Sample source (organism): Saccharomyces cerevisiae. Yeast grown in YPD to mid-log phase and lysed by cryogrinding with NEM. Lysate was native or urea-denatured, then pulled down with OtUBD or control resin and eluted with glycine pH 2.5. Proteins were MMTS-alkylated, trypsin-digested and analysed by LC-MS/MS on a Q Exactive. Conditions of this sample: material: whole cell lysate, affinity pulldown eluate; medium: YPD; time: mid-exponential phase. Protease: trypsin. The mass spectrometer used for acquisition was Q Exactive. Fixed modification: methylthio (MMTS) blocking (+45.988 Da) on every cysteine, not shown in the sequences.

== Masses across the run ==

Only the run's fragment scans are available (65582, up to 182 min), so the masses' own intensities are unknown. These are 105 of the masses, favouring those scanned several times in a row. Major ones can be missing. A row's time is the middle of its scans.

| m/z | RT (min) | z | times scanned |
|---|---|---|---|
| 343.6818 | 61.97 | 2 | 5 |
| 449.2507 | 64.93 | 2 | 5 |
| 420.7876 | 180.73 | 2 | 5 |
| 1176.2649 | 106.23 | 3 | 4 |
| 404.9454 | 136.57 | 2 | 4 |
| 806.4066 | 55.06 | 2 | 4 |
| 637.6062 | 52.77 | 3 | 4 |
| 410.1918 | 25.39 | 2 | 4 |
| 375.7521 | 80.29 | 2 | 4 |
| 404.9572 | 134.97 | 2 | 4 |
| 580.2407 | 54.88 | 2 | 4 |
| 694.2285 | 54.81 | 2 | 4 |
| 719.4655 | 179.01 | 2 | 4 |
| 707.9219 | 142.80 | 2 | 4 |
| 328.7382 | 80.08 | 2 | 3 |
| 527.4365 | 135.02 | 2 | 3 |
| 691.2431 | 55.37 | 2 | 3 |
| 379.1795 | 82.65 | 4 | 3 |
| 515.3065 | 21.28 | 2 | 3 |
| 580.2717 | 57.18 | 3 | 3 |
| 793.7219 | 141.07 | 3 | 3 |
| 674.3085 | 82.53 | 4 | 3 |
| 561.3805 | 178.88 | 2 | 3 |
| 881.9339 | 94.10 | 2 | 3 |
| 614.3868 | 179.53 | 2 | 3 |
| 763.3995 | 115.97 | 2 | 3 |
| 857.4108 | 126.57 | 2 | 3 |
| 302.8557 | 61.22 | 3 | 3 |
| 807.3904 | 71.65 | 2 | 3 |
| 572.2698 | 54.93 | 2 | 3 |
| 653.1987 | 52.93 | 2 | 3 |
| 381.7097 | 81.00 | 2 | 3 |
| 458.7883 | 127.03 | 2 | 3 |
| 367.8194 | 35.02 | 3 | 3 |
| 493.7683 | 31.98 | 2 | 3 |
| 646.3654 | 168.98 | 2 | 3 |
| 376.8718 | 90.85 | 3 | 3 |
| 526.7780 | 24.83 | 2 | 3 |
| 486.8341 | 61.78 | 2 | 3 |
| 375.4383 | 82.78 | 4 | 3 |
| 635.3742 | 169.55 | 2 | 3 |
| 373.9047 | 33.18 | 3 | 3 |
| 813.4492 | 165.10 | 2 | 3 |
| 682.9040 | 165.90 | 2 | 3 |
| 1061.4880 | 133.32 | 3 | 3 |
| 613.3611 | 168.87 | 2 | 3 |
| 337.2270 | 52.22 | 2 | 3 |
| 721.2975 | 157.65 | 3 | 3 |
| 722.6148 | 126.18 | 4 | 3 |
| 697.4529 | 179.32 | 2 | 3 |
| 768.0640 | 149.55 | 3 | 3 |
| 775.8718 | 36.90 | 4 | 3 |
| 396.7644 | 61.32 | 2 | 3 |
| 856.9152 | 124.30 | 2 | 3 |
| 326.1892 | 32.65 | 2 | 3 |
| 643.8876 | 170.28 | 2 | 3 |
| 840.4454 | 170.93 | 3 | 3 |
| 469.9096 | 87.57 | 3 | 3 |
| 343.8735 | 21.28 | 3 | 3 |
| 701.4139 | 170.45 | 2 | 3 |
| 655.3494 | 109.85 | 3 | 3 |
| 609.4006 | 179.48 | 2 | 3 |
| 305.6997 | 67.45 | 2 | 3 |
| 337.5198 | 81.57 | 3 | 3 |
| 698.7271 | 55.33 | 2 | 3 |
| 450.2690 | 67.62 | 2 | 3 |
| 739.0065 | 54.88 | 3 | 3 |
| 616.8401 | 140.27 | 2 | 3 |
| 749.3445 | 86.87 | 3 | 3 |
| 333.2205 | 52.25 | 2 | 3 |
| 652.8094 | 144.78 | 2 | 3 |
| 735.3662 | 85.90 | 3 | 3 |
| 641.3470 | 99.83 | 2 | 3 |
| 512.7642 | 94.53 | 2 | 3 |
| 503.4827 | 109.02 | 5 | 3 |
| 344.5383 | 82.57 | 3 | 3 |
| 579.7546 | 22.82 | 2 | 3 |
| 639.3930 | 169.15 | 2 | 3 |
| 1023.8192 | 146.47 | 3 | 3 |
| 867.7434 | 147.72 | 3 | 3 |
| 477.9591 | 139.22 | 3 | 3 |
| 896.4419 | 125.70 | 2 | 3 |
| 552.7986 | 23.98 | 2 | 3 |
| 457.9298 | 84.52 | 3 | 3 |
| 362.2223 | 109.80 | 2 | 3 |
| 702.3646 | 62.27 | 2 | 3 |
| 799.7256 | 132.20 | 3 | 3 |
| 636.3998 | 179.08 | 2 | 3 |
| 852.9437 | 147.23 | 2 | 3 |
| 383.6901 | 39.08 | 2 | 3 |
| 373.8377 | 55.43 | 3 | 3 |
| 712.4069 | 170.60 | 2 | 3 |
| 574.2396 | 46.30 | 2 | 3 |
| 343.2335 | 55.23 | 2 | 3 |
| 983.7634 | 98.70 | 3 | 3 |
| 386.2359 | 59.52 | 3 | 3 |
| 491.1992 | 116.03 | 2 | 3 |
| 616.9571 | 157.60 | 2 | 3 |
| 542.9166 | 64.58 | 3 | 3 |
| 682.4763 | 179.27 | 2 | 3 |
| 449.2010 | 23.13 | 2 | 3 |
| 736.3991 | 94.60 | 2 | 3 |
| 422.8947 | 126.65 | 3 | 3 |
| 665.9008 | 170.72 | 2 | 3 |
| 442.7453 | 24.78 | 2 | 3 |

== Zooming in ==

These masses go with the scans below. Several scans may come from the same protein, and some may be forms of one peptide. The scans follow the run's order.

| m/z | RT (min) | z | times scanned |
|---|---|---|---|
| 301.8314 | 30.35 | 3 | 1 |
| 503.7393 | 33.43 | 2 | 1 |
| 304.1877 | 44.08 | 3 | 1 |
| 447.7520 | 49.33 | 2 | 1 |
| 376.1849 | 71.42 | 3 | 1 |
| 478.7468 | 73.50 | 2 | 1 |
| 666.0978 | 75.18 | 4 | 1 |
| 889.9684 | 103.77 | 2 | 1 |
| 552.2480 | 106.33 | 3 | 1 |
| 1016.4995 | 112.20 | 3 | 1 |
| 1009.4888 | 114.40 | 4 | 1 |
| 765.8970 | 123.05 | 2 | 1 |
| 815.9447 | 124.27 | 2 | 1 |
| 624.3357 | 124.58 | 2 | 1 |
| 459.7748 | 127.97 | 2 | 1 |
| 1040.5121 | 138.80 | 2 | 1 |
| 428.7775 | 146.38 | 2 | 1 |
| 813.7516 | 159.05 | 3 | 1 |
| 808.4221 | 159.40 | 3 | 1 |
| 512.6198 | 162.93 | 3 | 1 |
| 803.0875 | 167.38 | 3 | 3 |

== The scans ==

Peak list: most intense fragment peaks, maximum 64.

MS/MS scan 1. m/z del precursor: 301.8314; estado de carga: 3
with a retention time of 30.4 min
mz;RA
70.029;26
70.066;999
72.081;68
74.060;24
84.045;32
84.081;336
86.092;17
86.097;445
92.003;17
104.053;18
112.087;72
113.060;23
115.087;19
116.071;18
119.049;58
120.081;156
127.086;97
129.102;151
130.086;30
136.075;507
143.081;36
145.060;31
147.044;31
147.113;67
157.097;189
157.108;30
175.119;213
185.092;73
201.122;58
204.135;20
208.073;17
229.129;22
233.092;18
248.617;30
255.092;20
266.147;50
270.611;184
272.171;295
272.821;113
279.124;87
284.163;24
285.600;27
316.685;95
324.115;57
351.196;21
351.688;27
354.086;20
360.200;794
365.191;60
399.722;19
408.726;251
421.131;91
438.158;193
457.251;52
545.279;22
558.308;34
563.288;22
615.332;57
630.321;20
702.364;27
Peptide: SPSGFRPR (high, 99%)
Fragment assignments:
ion	m/z
y1	175.119
y2	272.171
y5++	316.685
y6++	360.200
y7++	408.726
y7+++	272.821
b2	185.092
y1-H2O	157.108
y4-NH3	558.308
y5-NH3	615.332
y6-NH3	702.364
y6-H2O++	351.196
y6-NH3++	351.688
y7-H2O++	399.722
a2	157.097
int SG	145.060
int PSGFR	545.279
imm. P	70.066
imm. R-NH3	112.087
imm. F	120.081

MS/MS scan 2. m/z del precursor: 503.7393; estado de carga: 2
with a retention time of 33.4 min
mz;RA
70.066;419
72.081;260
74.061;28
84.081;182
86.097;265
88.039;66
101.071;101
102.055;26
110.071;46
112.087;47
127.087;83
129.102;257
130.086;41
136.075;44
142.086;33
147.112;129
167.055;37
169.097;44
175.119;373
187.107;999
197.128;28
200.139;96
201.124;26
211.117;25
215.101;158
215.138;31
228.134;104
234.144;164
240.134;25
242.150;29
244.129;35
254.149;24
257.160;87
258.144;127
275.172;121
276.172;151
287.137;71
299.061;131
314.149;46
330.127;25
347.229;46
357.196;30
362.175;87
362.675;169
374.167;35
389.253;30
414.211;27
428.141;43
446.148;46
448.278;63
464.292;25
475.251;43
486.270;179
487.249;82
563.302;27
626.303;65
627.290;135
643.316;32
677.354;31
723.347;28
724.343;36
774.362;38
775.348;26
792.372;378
Peptide: DVDNDTLSK (high, 99%)
Fragment assignments:
ion	m/z
y1	147.112
y2	234.144
y3	347.229
y4	448.278
y5	563.302
y6	677.354
y7	792.372
b2	215.101
b3	330.127
y1-H2O	129.102
y1-NH3	130.086
y7-H2O	774.362
y7-NH3	775.348
a1	88.039
a2	187.107
int TL-H2O	197.128
int LS	201.124
int TL	215.138
int DNDT	446.148
imm. V	72.081
imm. T	74.061
imm. K-NH3	84.081
imm. L/I	86.097

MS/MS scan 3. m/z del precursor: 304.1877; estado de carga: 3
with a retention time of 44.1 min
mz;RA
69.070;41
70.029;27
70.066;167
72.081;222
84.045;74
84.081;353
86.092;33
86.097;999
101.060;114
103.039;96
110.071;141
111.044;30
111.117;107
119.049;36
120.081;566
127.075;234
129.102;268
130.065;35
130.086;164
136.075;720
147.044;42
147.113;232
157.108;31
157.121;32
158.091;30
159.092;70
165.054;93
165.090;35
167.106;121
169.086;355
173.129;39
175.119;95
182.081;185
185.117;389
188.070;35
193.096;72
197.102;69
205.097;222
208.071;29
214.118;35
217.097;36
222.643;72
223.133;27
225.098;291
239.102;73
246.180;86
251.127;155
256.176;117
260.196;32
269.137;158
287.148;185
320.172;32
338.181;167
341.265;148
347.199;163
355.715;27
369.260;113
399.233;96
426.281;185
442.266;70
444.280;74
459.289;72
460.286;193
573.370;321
Peptide: LSHLIATR (high, 99%)
Fragment assignments:
ion	m/z
y1	175.119
y3	347.199
y4	460.286
y5	573.370
y6++	355.715
y7++	399.233
b3	338.181
y1-H2O	157.108
y1-NH3	158.091
b3-H2O	320.172
a2	173.129
imm. L/I	86.097
imm. H	110.071

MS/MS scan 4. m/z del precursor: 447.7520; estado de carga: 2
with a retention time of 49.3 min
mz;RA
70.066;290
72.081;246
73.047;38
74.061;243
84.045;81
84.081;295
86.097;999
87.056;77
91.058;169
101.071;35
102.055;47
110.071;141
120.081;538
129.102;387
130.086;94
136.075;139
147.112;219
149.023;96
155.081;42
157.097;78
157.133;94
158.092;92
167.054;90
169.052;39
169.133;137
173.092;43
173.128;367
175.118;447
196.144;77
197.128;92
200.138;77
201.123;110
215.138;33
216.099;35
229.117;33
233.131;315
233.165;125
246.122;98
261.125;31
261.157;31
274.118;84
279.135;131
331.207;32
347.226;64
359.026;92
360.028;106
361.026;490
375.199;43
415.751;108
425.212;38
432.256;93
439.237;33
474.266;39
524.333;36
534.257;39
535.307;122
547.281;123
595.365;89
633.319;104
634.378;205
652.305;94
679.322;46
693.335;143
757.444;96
Peptide: M[+15.9949]IVTSSLK (fairly high, 95%)
Fragment assignments:
ion	m/z
y1	147.112
y3	347.226
y5	535.307
y6	634.378
b2	261.125
y1-H2O	129.102
y1-NH3	130.086
b2-CH4SO	197.128
a2	233.131
p-CH4SO++	415.751
p-NH3++	439.237
imm. V	72.081
imm. T	74.061
imm. K-NH3	84.081
imm. L/I	86.097

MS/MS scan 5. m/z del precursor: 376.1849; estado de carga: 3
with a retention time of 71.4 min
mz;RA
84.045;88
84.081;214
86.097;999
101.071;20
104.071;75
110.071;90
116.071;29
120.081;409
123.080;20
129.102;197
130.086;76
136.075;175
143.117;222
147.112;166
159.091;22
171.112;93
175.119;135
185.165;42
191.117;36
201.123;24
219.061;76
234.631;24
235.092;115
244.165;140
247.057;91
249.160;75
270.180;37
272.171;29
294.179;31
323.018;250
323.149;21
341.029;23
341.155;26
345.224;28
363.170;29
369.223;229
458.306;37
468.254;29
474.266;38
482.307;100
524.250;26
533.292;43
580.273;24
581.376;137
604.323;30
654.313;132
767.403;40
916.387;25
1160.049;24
Peptide: IPCLADSHPK (high, 99%)
Fragment assignments:
ion	m/z
y1	147.112
y2	244.165
y3++	191.117
y4	468.254
y4++	234.631
y6	654.313
y7	767.403
y1-H2O	129.102
y1-NH3	130.086
imm. K-NH3	84.081
imm. L/I	86.097
imm. H	110.071

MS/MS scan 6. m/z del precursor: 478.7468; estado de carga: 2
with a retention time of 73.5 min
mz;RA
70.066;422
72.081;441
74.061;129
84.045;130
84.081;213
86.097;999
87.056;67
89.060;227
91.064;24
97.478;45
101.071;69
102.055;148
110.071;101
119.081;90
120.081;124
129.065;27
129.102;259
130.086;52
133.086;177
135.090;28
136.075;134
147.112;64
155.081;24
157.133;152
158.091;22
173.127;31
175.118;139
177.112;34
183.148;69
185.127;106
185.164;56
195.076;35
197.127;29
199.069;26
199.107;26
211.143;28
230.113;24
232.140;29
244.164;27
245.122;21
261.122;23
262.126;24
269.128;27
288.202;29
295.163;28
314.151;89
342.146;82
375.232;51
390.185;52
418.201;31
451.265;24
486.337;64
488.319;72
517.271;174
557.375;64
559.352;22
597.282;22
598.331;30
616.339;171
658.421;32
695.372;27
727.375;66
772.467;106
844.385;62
Peptide: TQEFYLR (high, 99%)
Fragment assignments:
ion	m/z
y1	175.118
y2	288.202
y3	451.265
y4	598.331
y5	727.375
b2	230.113
y1-NH3	158.091
a1	74.061
imm. E-H2O	84.045
imm. L/I	86.097
imm. Q	101.071
imm. E	102.055
imm. F	120.081
imm. Y	136.075

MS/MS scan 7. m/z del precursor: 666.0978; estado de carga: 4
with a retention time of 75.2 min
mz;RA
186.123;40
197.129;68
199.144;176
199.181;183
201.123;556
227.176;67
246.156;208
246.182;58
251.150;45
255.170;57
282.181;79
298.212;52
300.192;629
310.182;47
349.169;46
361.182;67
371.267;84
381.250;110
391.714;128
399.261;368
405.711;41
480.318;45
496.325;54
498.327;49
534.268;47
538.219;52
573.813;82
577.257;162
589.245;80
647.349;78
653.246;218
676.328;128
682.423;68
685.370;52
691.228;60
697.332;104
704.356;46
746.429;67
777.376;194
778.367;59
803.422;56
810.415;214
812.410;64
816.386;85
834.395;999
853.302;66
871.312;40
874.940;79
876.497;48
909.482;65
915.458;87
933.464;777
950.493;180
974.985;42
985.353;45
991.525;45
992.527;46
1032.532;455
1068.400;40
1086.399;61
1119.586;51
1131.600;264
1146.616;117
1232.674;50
Peptide: ILKDDQTVESYHIQDGHSVHLVK (fairly high, 90%)
Fragment assignments:
ion	m/z
y2	246.182
y4	496.325
y6	682.423
y8	876.497
y9	991.525
y10	1119.586
y11	1232.674
y12++	685.370
y14++	810.415
y15++	874.940
y17++	974.985
y21+++	812.410
b2	227.176
y16-H2O++	915.458
a2	199.181
y9 isotope	992.527

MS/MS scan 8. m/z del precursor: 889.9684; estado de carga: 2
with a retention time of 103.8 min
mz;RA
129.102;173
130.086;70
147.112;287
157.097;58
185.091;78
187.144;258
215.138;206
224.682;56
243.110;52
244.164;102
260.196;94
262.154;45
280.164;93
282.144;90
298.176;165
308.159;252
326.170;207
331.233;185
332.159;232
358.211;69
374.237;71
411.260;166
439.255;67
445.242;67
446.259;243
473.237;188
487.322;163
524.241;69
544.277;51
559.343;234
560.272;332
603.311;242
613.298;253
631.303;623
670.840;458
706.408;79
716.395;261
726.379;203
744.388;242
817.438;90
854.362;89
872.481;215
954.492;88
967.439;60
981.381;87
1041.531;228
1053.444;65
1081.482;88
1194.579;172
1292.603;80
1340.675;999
Peptide: [-17.0265]-QTLLPTTSHSQDINLK (high, 99%)
Fragment assignments:
ion	m/z
y1	147.112
y2	260.196
y3	374.237
y4	487.322
y7	817.438
y8	954.492
y9	1041.531
y12	1340.675
y12++	670.840
b3	326.170
b4	439.255
b12	1292.603
y1-H2O	129.102
y1-NH3	130.086
b3-H2O	308.159
b9-NH3++	473.237
a2	185.091
a3	298.176
a4	411.260
int PTTSH	524.241

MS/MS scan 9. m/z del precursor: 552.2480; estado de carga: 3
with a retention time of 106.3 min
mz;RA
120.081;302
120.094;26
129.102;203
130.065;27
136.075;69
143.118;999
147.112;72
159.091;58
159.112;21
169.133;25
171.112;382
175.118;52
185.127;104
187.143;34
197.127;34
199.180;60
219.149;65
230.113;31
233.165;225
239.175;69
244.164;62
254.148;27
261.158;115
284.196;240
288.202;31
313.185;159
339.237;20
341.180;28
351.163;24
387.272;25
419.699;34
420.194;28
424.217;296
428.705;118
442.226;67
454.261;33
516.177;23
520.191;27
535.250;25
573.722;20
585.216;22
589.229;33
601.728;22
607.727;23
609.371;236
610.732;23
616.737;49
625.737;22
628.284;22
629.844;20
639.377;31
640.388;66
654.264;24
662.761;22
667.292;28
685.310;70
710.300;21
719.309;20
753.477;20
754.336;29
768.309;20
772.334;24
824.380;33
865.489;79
Peptide: unidentified

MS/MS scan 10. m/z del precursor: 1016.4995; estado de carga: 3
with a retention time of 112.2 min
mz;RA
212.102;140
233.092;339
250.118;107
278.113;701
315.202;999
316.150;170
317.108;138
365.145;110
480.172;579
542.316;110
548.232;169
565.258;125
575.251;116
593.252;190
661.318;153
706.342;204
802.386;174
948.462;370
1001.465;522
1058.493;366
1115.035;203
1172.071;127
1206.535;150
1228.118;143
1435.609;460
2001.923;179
Peptide: YNSDILLINPNLNKNDEEGSESATTPAK (fairly high, 90%)
Fragment assignments:
ion	m/z
y3	315.202
y10	948.462
y12	1206.535
y14	1435.609
y19	2001.923
y19++	1001.465
y20++	1058.493
y21++	1115.035
y23++	1228.118
b2	278.113
b3	365.145
b4	480.172
b5	593.252
b6	706.342
b5-H2O	575.251
a2	250.118
a5	565.258
int NP	212.102
int SDI	316.150
int NSD	317.108

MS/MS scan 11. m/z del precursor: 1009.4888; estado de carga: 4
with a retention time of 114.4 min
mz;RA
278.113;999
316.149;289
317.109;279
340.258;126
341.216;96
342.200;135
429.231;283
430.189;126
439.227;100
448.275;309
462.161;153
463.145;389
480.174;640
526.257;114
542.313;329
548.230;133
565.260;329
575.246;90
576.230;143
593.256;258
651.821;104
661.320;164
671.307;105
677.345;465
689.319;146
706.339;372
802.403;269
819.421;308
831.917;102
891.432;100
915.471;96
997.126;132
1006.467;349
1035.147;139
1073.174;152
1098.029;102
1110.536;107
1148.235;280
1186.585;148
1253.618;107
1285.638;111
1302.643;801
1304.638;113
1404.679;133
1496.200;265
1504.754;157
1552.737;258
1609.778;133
Relative to scan 10, the neutral mass is about 987.45 Da heavier. Recurring here: that scan's b2, b4, b5 and b6. Moved by the same mass: that scan's y3 to 1302.643 (y12 here).
Peptide: YNSDILLINPNLNKNDEEGSESATTPAKDVDNDTLSK (fairly high, 90%)
Fragment assignments:
ion	m/z
y4	448.275
y6	677.345
y8	891.432
y9	1006.467
y12	1302.643
y12++	651.821
y14	1504.754
y16++	831.917
y28+++	997.126
y29+++	1035.147
y31+++	1110.536
y32+++	1148.235
b2	278.113
b4	480.174
b5	593.256
b6	706.339
b7	819.421
y12-NH3	1285.638
b4-H2O	462.161
b4-NH3	463.145
b5-H2O	575.246
b5-NH3	576.230
b6-NH3	689.319
b7-NH3	802.403
b8-NH3	915.471
a5	565.260
int SDI	316.149
int NSD	317.109
int ILL	340.258
int LIN	341.216
int DIL	342.200
int SDIL	429.231
int NSDI	430.189
int INPN	439.227

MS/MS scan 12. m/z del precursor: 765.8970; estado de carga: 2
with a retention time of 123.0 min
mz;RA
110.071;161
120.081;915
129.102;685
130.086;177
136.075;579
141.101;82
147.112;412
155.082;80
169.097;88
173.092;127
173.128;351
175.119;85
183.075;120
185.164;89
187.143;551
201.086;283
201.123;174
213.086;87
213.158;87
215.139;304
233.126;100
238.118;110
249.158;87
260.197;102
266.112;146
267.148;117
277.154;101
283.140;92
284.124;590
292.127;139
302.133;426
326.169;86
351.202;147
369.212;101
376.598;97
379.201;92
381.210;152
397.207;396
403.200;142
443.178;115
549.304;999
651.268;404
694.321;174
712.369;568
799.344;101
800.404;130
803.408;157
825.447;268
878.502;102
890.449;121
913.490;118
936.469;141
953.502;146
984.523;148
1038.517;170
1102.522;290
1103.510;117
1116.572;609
Peptide: EATIYQIYPASFK (high, 99%)
Fragment assignments:
ion	m/z
y1	147.112
y3	381.210
y5	549.304
y6	712.369
y7	825.447
y8	953.502
y9	1116.572
b2	201.086
b3	302.133
y1-H2O	129.102
y1-NH3	130.086
y2-NH3	277.154
y8-NH3	936.469
b2-H2O	183.075
b3-H2O	284.124
b4-H2O	397.207
a2	173.092
int PA-CO	141.101
int PA	169.097
int TI-CO	187.143
int TI	215.139
int YQ	292.127
imm. F	120.081
imm. Y	136.075

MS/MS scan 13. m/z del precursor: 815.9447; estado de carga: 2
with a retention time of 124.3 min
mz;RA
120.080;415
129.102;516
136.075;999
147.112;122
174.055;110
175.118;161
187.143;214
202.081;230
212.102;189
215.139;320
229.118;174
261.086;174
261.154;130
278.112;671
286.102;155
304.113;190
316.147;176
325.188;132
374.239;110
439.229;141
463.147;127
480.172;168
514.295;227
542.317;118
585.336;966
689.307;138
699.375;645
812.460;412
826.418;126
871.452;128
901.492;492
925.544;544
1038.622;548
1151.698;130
Relative to scan 10, the neutral mass is about 1416.60 Da lighter. Recurring here: scan 10's b2 and b4. Shifted by that mass: scan 10's y19 to 585.336 (y5 here).
Peptide: YNSDILLINPNLNK (high, 99%)
Fragment assignments:
ion	m/z
y1	147.112
y2	261.154
y3	374.239
y5	585.336
y6	699.375
y7	812.460
y8	925.544
y9	1038.622
y10	1151.698
b2	278.112
b4	480.172
y1-H2O	129.102
b2-NH3	261.086
b4-NH3	463.147
b6-NH3	689.307
int NS	202.081
int NP	212.102
int DI	229.118
int SDI	316.147
int INP	325.188
int INPN	439.229
imm. Y	136.075

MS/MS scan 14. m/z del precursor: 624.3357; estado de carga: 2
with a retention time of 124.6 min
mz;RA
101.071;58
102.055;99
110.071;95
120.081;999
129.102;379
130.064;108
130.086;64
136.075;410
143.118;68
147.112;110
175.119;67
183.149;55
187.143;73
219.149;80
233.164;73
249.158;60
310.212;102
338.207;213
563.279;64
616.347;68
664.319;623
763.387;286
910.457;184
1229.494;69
Peptide: [-17.0265]-QLIFVTNNSTK (high, 99%)
Fragment assignments:
ion	m/z
y1	147.112
y5	563.279
y6	664.319
y7	763.387
y8	910.457
b3	338.207
y1-H2O	129.102
y1-NH3	130.086
a3	310.212
imm. Q	101.071
imm. F	120.081

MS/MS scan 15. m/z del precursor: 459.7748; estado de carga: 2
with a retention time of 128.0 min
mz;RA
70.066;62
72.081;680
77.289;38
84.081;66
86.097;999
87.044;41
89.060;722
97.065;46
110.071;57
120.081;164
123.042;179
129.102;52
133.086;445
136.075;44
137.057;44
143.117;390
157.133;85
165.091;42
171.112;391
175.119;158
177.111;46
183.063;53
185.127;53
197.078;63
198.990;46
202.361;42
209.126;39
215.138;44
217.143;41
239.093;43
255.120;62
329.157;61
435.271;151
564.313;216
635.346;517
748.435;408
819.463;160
Peptide: VALAELFR (high, 99%)
Fragment assignments:
ion	m/z
y1	175.119
y3	435.271
y4	564.313
y5	635.346
y6	748.435
y7	819.463
b2	171.112
a2	143.117
int AL-CO	157.133
int AL	185.127
imm. V	72.081
imm. L/I	86.097
imm. F	120.081

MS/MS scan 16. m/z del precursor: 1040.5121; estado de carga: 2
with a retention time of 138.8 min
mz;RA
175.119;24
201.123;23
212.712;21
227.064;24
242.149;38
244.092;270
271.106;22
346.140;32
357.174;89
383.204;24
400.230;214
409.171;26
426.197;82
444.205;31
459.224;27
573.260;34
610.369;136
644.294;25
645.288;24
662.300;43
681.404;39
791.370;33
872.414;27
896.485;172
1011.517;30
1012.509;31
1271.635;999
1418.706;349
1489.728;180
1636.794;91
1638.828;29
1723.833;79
Peptide: DQLSFAFPYDSQAPIPQR (high, 99%)
Fragment assignments:
ion	m/z
y1	175.119
y3	400.230
y5	610.369
y6	681.404
y8	896.485
y9	1011.517
y11	1271.635
y12	1418.706
y13	1489.728
y14	1636.794
y15	1723.833
b2	244.092
b3	357.174
b4	444.205
b6	662.300
y3-NH3	383.204
b2-NH3	227.064
b4-H2O	426.197
b5-H2O	573.260
b6-H2O	644.294
b6-NH3	645.288
b7-H2O	791.370
int LS	201.123
int QL	242.149

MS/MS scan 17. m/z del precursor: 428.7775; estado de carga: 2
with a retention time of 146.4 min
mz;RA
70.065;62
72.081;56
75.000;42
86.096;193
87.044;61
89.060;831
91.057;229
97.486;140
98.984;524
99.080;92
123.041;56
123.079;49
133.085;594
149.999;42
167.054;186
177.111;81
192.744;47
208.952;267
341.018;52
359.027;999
Peptide: no reliable match

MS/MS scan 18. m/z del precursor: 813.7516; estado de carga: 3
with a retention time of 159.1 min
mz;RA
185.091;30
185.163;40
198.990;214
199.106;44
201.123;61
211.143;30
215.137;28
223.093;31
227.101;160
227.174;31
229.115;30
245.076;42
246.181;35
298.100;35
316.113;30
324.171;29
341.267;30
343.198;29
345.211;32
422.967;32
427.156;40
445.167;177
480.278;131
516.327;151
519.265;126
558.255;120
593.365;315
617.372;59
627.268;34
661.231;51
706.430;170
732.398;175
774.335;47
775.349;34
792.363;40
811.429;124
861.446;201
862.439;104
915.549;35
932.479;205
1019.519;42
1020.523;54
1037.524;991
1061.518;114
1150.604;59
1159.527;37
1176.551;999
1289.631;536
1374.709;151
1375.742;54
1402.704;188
Peptide: RVFITDEAEDLIPEW[+31.9898]LSFVK (fairly high, 90%)
Fragment assignments:
ion	m/z
y2	246.181
y4	480.278
y5	593.365
y6	811.429
y8	1037.524
y8++	519.265
y9	1150.604
b4	516.327
b5	617.372
b6	732.398
b7	861.446
b8	932.479
b9	1061.518
b10	1176.551
b11	1289.631
b12	1402.704
y8-H2O	1019.519
b10-NH3	1159.527
a12	1374.709
int PE-CO	199.106
int LS	201.123
int IP	211.143
int IT	215.137
int PE	227.101
int LI	227.174
int DL	229.115
int DE	245.076
int DEA-H2O	298.100
int DEA	316.113
int PEW[+31.9898]-H2O	427.156
int PEW[+31.9898]	445.167
int IPEW[+31.9898]	558.255
y8-H2O isotope	1020.523

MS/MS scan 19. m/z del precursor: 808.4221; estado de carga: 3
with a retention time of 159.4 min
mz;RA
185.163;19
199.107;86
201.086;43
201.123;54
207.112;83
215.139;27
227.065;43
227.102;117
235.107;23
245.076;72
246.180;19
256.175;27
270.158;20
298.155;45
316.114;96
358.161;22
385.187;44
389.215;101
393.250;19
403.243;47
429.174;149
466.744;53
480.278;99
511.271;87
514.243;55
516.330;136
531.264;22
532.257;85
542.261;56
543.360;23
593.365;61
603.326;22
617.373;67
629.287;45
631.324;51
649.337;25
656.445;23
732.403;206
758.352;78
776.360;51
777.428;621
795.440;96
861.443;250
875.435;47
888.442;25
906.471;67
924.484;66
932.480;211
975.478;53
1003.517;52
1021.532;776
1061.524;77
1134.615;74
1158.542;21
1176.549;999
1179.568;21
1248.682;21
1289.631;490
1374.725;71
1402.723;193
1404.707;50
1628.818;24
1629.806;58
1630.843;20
Compared with scan 18, this peptide measures about 15.99 Da lighter. Shared peaks include that scan's b8, b9, b10, b11, b12, y2, y4 and y5. Moved by the same mass, divided by the ion's charge: that scan's y6 to 795.440, y8 to 1021.532, y8++ to 511.271, y9 to 1134.615.
Peptide: RVFITDEAEDLIPEW[+15.9949]LSFVK (fairly high, 90%)
Fragment assignments:
ion	m/z
y2	246.180
y3	393.250
y4	480.278
y5	593.365
y6	795.440
y7	924.484
y8	1021.532
y8++	511.271
y9	1134.615
b2	256.175
b3	403.243
b4	516.330
b5	617.373
b6	732.403
b7	861.443
b8	932.480
b8++	466.744
b9	1061.524
b9++	531.264
b10	1176.549
b11	1289.631
b12	1402.723
b14	1628.818
y6-H2O	777.428
y6-H2O++	389.215
y7-H2O	906.471
y8-H2O	1003.517
b10-H2O	1158.542
a12	1374.725
int PE-CO	199.107
int EA	201.086
int LS	201.123
int SF-CO	207.112
int IT	215.139
int DE-H2O	227.065
int PE	227.102
int SF	235.107
int DE	245.076
int DEA	316.114
int EDL	358.161
int PEW[+15.9949]	429.174
int IPEW[+15.9949]	542.261
int PEW[+15.9949]LS	629.287
int PEW[+15.9949]LSF	776.360

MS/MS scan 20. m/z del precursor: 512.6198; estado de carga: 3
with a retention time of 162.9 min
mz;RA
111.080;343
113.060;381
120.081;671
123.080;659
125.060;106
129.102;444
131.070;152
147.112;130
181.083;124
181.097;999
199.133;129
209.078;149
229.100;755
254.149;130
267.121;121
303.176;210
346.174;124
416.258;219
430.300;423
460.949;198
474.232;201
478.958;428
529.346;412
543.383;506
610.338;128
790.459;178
Peptide: TPFQFADSVIGLIK (fairly high, 90%)
Fragment assignments:
ion	m/z
y1	147.112
y4	430.300
y5	543.383
b3	346.174
b4	474.232
y1-H2O	129.102
b2-H2O	181.097
imm. F	120.081

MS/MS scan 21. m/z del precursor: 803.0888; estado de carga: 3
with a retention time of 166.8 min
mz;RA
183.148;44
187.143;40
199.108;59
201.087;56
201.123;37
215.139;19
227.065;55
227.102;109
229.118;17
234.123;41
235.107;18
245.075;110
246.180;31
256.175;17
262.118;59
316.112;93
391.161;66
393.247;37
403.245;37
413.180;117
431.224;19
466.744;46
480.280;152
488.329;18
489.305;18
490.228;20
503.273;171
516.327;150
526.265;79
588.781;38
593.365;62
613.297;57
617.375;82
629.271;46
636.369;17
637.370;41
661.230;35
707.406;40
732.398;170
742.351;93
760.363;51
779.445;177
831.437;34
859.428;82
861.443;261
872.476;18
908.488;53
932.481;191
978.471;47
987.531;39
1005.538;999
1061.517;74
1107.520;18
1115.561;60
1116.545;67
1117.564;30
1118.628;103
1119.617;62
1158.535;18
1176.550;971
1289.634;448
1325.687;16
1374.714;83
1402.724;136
Against scan 19, this peptide measures about 16.00 Da lighter. Shared peaks include scan 19's b9, b10, b11, b12, y2, y3, y4 and y5. Shifted by that mass, divided by the ion's charge: that scan's y6 to 779.445, y7 to 908.488, y8 to 1005.538, y8++ to 503.273, y9 to 1118.628.
Peptide: RVFITDEAEDLIPEWLSFVK (high, 99%)
Fragment assignments:
ion	m/z
y2	246.180
y3	393.247
y4	480.280
y5	593.365
y6	779.445
y7	908.488
y8	1005.538
y8++	503.273
y9	1118.628
b2	256.175
b3	403.245
b4	516.327
b5	617.375
b6	732.398
b7	861.443
b7++	431.224
b8	932.481
b8++	466.744
b9	1061.517
b10	1176.550
b10++	588.781
b11	1289.634
b12	1402.724
y8-H2O	987.531
y19-NH3++	1117.564
b10-H2O	1158.535
a12	1374.714
int IT-CO	187.143
int PE-CO	199.108
int EA	201.087
int LS	201.123
int IT	215.139
int DE-H2O	227.065
int PE	227.102
int DL	229.118
int SF	235.107
int DE	245.075
int DEA	316.112
int PEW	413.180
int IPEW	526.265
int PEWLS	613.297
int PEWLSF	760.363

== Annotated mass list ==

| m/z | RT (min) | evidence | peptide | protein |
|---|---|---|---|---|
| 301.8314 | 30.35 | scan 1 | SPSGFRPR | TGL4 |
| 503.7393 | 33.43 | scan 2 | DVDNDTLSK | OCH1 |
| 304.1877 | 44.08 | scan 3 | LSHLIATR | OCH1 |
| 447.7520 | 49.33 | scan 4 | M[+15.9949]IVTSSLK | TGL4 |
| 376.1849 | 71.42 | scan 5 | IPCLADSHPK | PCK1 |
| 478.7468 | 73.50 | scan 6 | TQEFYLR | IMA2 (or a close relative) |
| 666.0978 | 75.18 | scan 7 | ILKDDQTVESYHIQDGHSVHLVK | DSK2 |
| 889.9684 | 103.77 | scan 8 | [-17.0265]-QTLLPTTSHSQDINLK | OCH1 |
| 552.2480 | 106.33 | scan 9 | unknown | - |
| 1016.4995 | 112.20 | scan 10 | YNSDILLINPNLNKNDEEGSESATTPAK | OCH1 |
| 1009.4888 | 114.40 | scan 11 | YNSDILLINPNLNKNDEEGSESATTPAKDVDNDTLSK | OCH1 |
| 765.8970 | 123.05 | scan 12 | EATIYQIYPASFK | IMA2 (or a close relative) |
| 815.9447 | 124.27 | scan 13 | YNSDILLINPNLNK | OCH1 |
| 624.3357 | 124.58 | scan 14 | [-17.0265]-QLIFVTNNSTK | PHO13 |
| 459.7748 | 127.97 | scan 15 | VALAELFR | IMA2 (or a close relative) |
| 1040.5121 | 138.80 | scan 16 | DQLSFAFPYDSQAPIPQR | OCH1 |
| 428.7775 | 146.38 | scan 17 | unknown | - |
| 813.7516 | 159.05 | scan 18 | RVFITDEAEDLIPEW[+31.9898]LSFVK | HSC82 (or a close relative) |
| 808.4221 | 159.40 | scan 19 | RVFITDEAEDLIPEW[+15.9949]LSFVK | HSC82 (or a close relative) |
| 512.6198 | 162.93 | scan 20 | TPFQFADSVIGLIK | TGL4 |
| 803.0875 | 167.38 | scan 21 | RVFITDEAEDLIPEWLSFVK | HSC82 (or a close relative) |

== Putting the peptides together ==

- Scans 1, 4 and 20: 3 peptides of Triacylglycerol lipase 4 (TGL4, P36165). These scans cover residues 633-654 and 713-720 of its 910 residues.
- Scans 2, 3, 8, 10, 11, 13 and 16: 7 peptides of Initiation-specific alpha-1,6-mannosyltransferase (OCH1, P31755). These scans cover residues 5-12, 50-65, 82-99 and 362-398 of its 480 residues.
- Scans 6, 12 and 15: 3 peptides of Oligo-1,6-glucosidase IMA2 (IMA2, Q08295). These scans cover residues 17-29, 170-176 and 328-335 of its 589 residues. Each could also come from a close relative.